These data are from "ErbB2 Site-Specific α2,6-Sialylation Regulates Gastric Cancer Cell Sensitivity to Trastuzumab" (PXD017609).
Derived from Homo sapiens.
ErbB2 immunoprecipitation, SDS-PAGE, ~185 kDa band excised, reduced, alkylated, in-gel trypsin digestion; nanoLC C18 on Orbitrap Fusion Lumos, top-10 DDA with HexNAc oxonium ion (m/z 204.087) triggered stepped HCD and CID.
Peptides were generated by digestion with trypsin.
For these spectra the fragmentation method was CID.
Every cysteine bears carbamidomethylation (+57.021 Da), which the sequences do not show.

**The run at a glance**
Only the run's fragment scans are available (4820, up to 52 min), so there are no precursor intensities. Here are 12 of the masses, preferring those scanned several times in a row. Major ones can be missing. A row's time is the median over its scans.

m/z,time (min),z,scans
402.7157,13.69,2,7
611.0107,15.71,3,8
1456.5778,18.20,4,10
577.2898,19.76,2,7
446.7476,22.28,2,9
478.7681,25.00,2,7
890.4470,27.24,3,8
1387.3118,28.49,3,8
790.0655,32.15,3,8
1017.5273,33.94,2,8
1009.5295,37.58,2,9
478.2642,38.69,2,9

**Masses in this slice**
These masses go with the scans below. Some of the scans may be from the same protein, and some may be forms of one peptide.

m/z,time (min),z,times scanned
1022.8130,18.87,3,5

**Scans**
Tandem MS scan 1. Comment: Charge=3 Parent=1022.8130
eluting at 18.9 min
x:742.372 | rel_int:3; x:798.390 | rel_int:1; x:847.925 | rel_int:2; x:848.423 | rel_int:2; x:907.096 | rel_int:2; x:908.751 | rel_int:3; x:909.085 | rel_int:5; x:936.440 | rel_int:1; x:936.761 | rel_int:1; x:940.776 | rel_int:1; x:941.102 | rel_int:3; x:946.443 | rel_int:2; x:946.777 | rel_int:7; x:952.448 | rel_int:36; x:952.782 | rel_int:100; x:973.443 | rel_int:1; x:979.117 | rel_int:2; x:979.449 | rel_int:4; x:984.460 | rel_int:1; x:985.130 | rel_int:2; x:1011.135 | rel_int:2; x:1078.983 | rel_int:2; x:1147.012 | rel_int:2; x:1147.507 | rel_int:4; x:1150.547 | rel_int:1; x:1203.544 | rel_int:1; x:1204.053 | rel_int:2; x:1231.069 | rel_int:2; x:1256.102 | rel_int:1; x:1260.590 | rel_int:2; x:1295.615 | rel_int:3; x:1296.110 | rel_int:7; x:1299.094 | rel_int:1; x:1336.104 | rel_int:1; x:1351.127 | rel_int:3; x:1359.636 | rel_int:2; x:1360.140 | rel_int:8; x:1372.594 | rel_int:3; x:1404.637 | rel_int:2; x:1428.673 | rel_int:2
Sequence: NPHQALLHTANRPEDECVGEGLACHQL 90%
Fragment assignments: y25+++ isotope = 952.782; y25+++ = 952.448; y23++ isotope = 1296.110; y20++ isotope = 1147.507; y12+ = 1372.594; y23++ = 1295.615; y24-NH3++ = 1351.127; y24++ = 1359.636; y21++ isotope = 1204.053; b15++ isotope = 848.423; y20++ = 1147.012; b15++ = 847.925; y9+ = 984.460; y7+ = 798.390; y21++ = 1203.544

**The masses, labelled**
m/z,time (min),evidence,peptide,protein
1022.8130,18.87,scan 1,NPHQALLHTANRPEDECVGEGLACHQL,ERBB2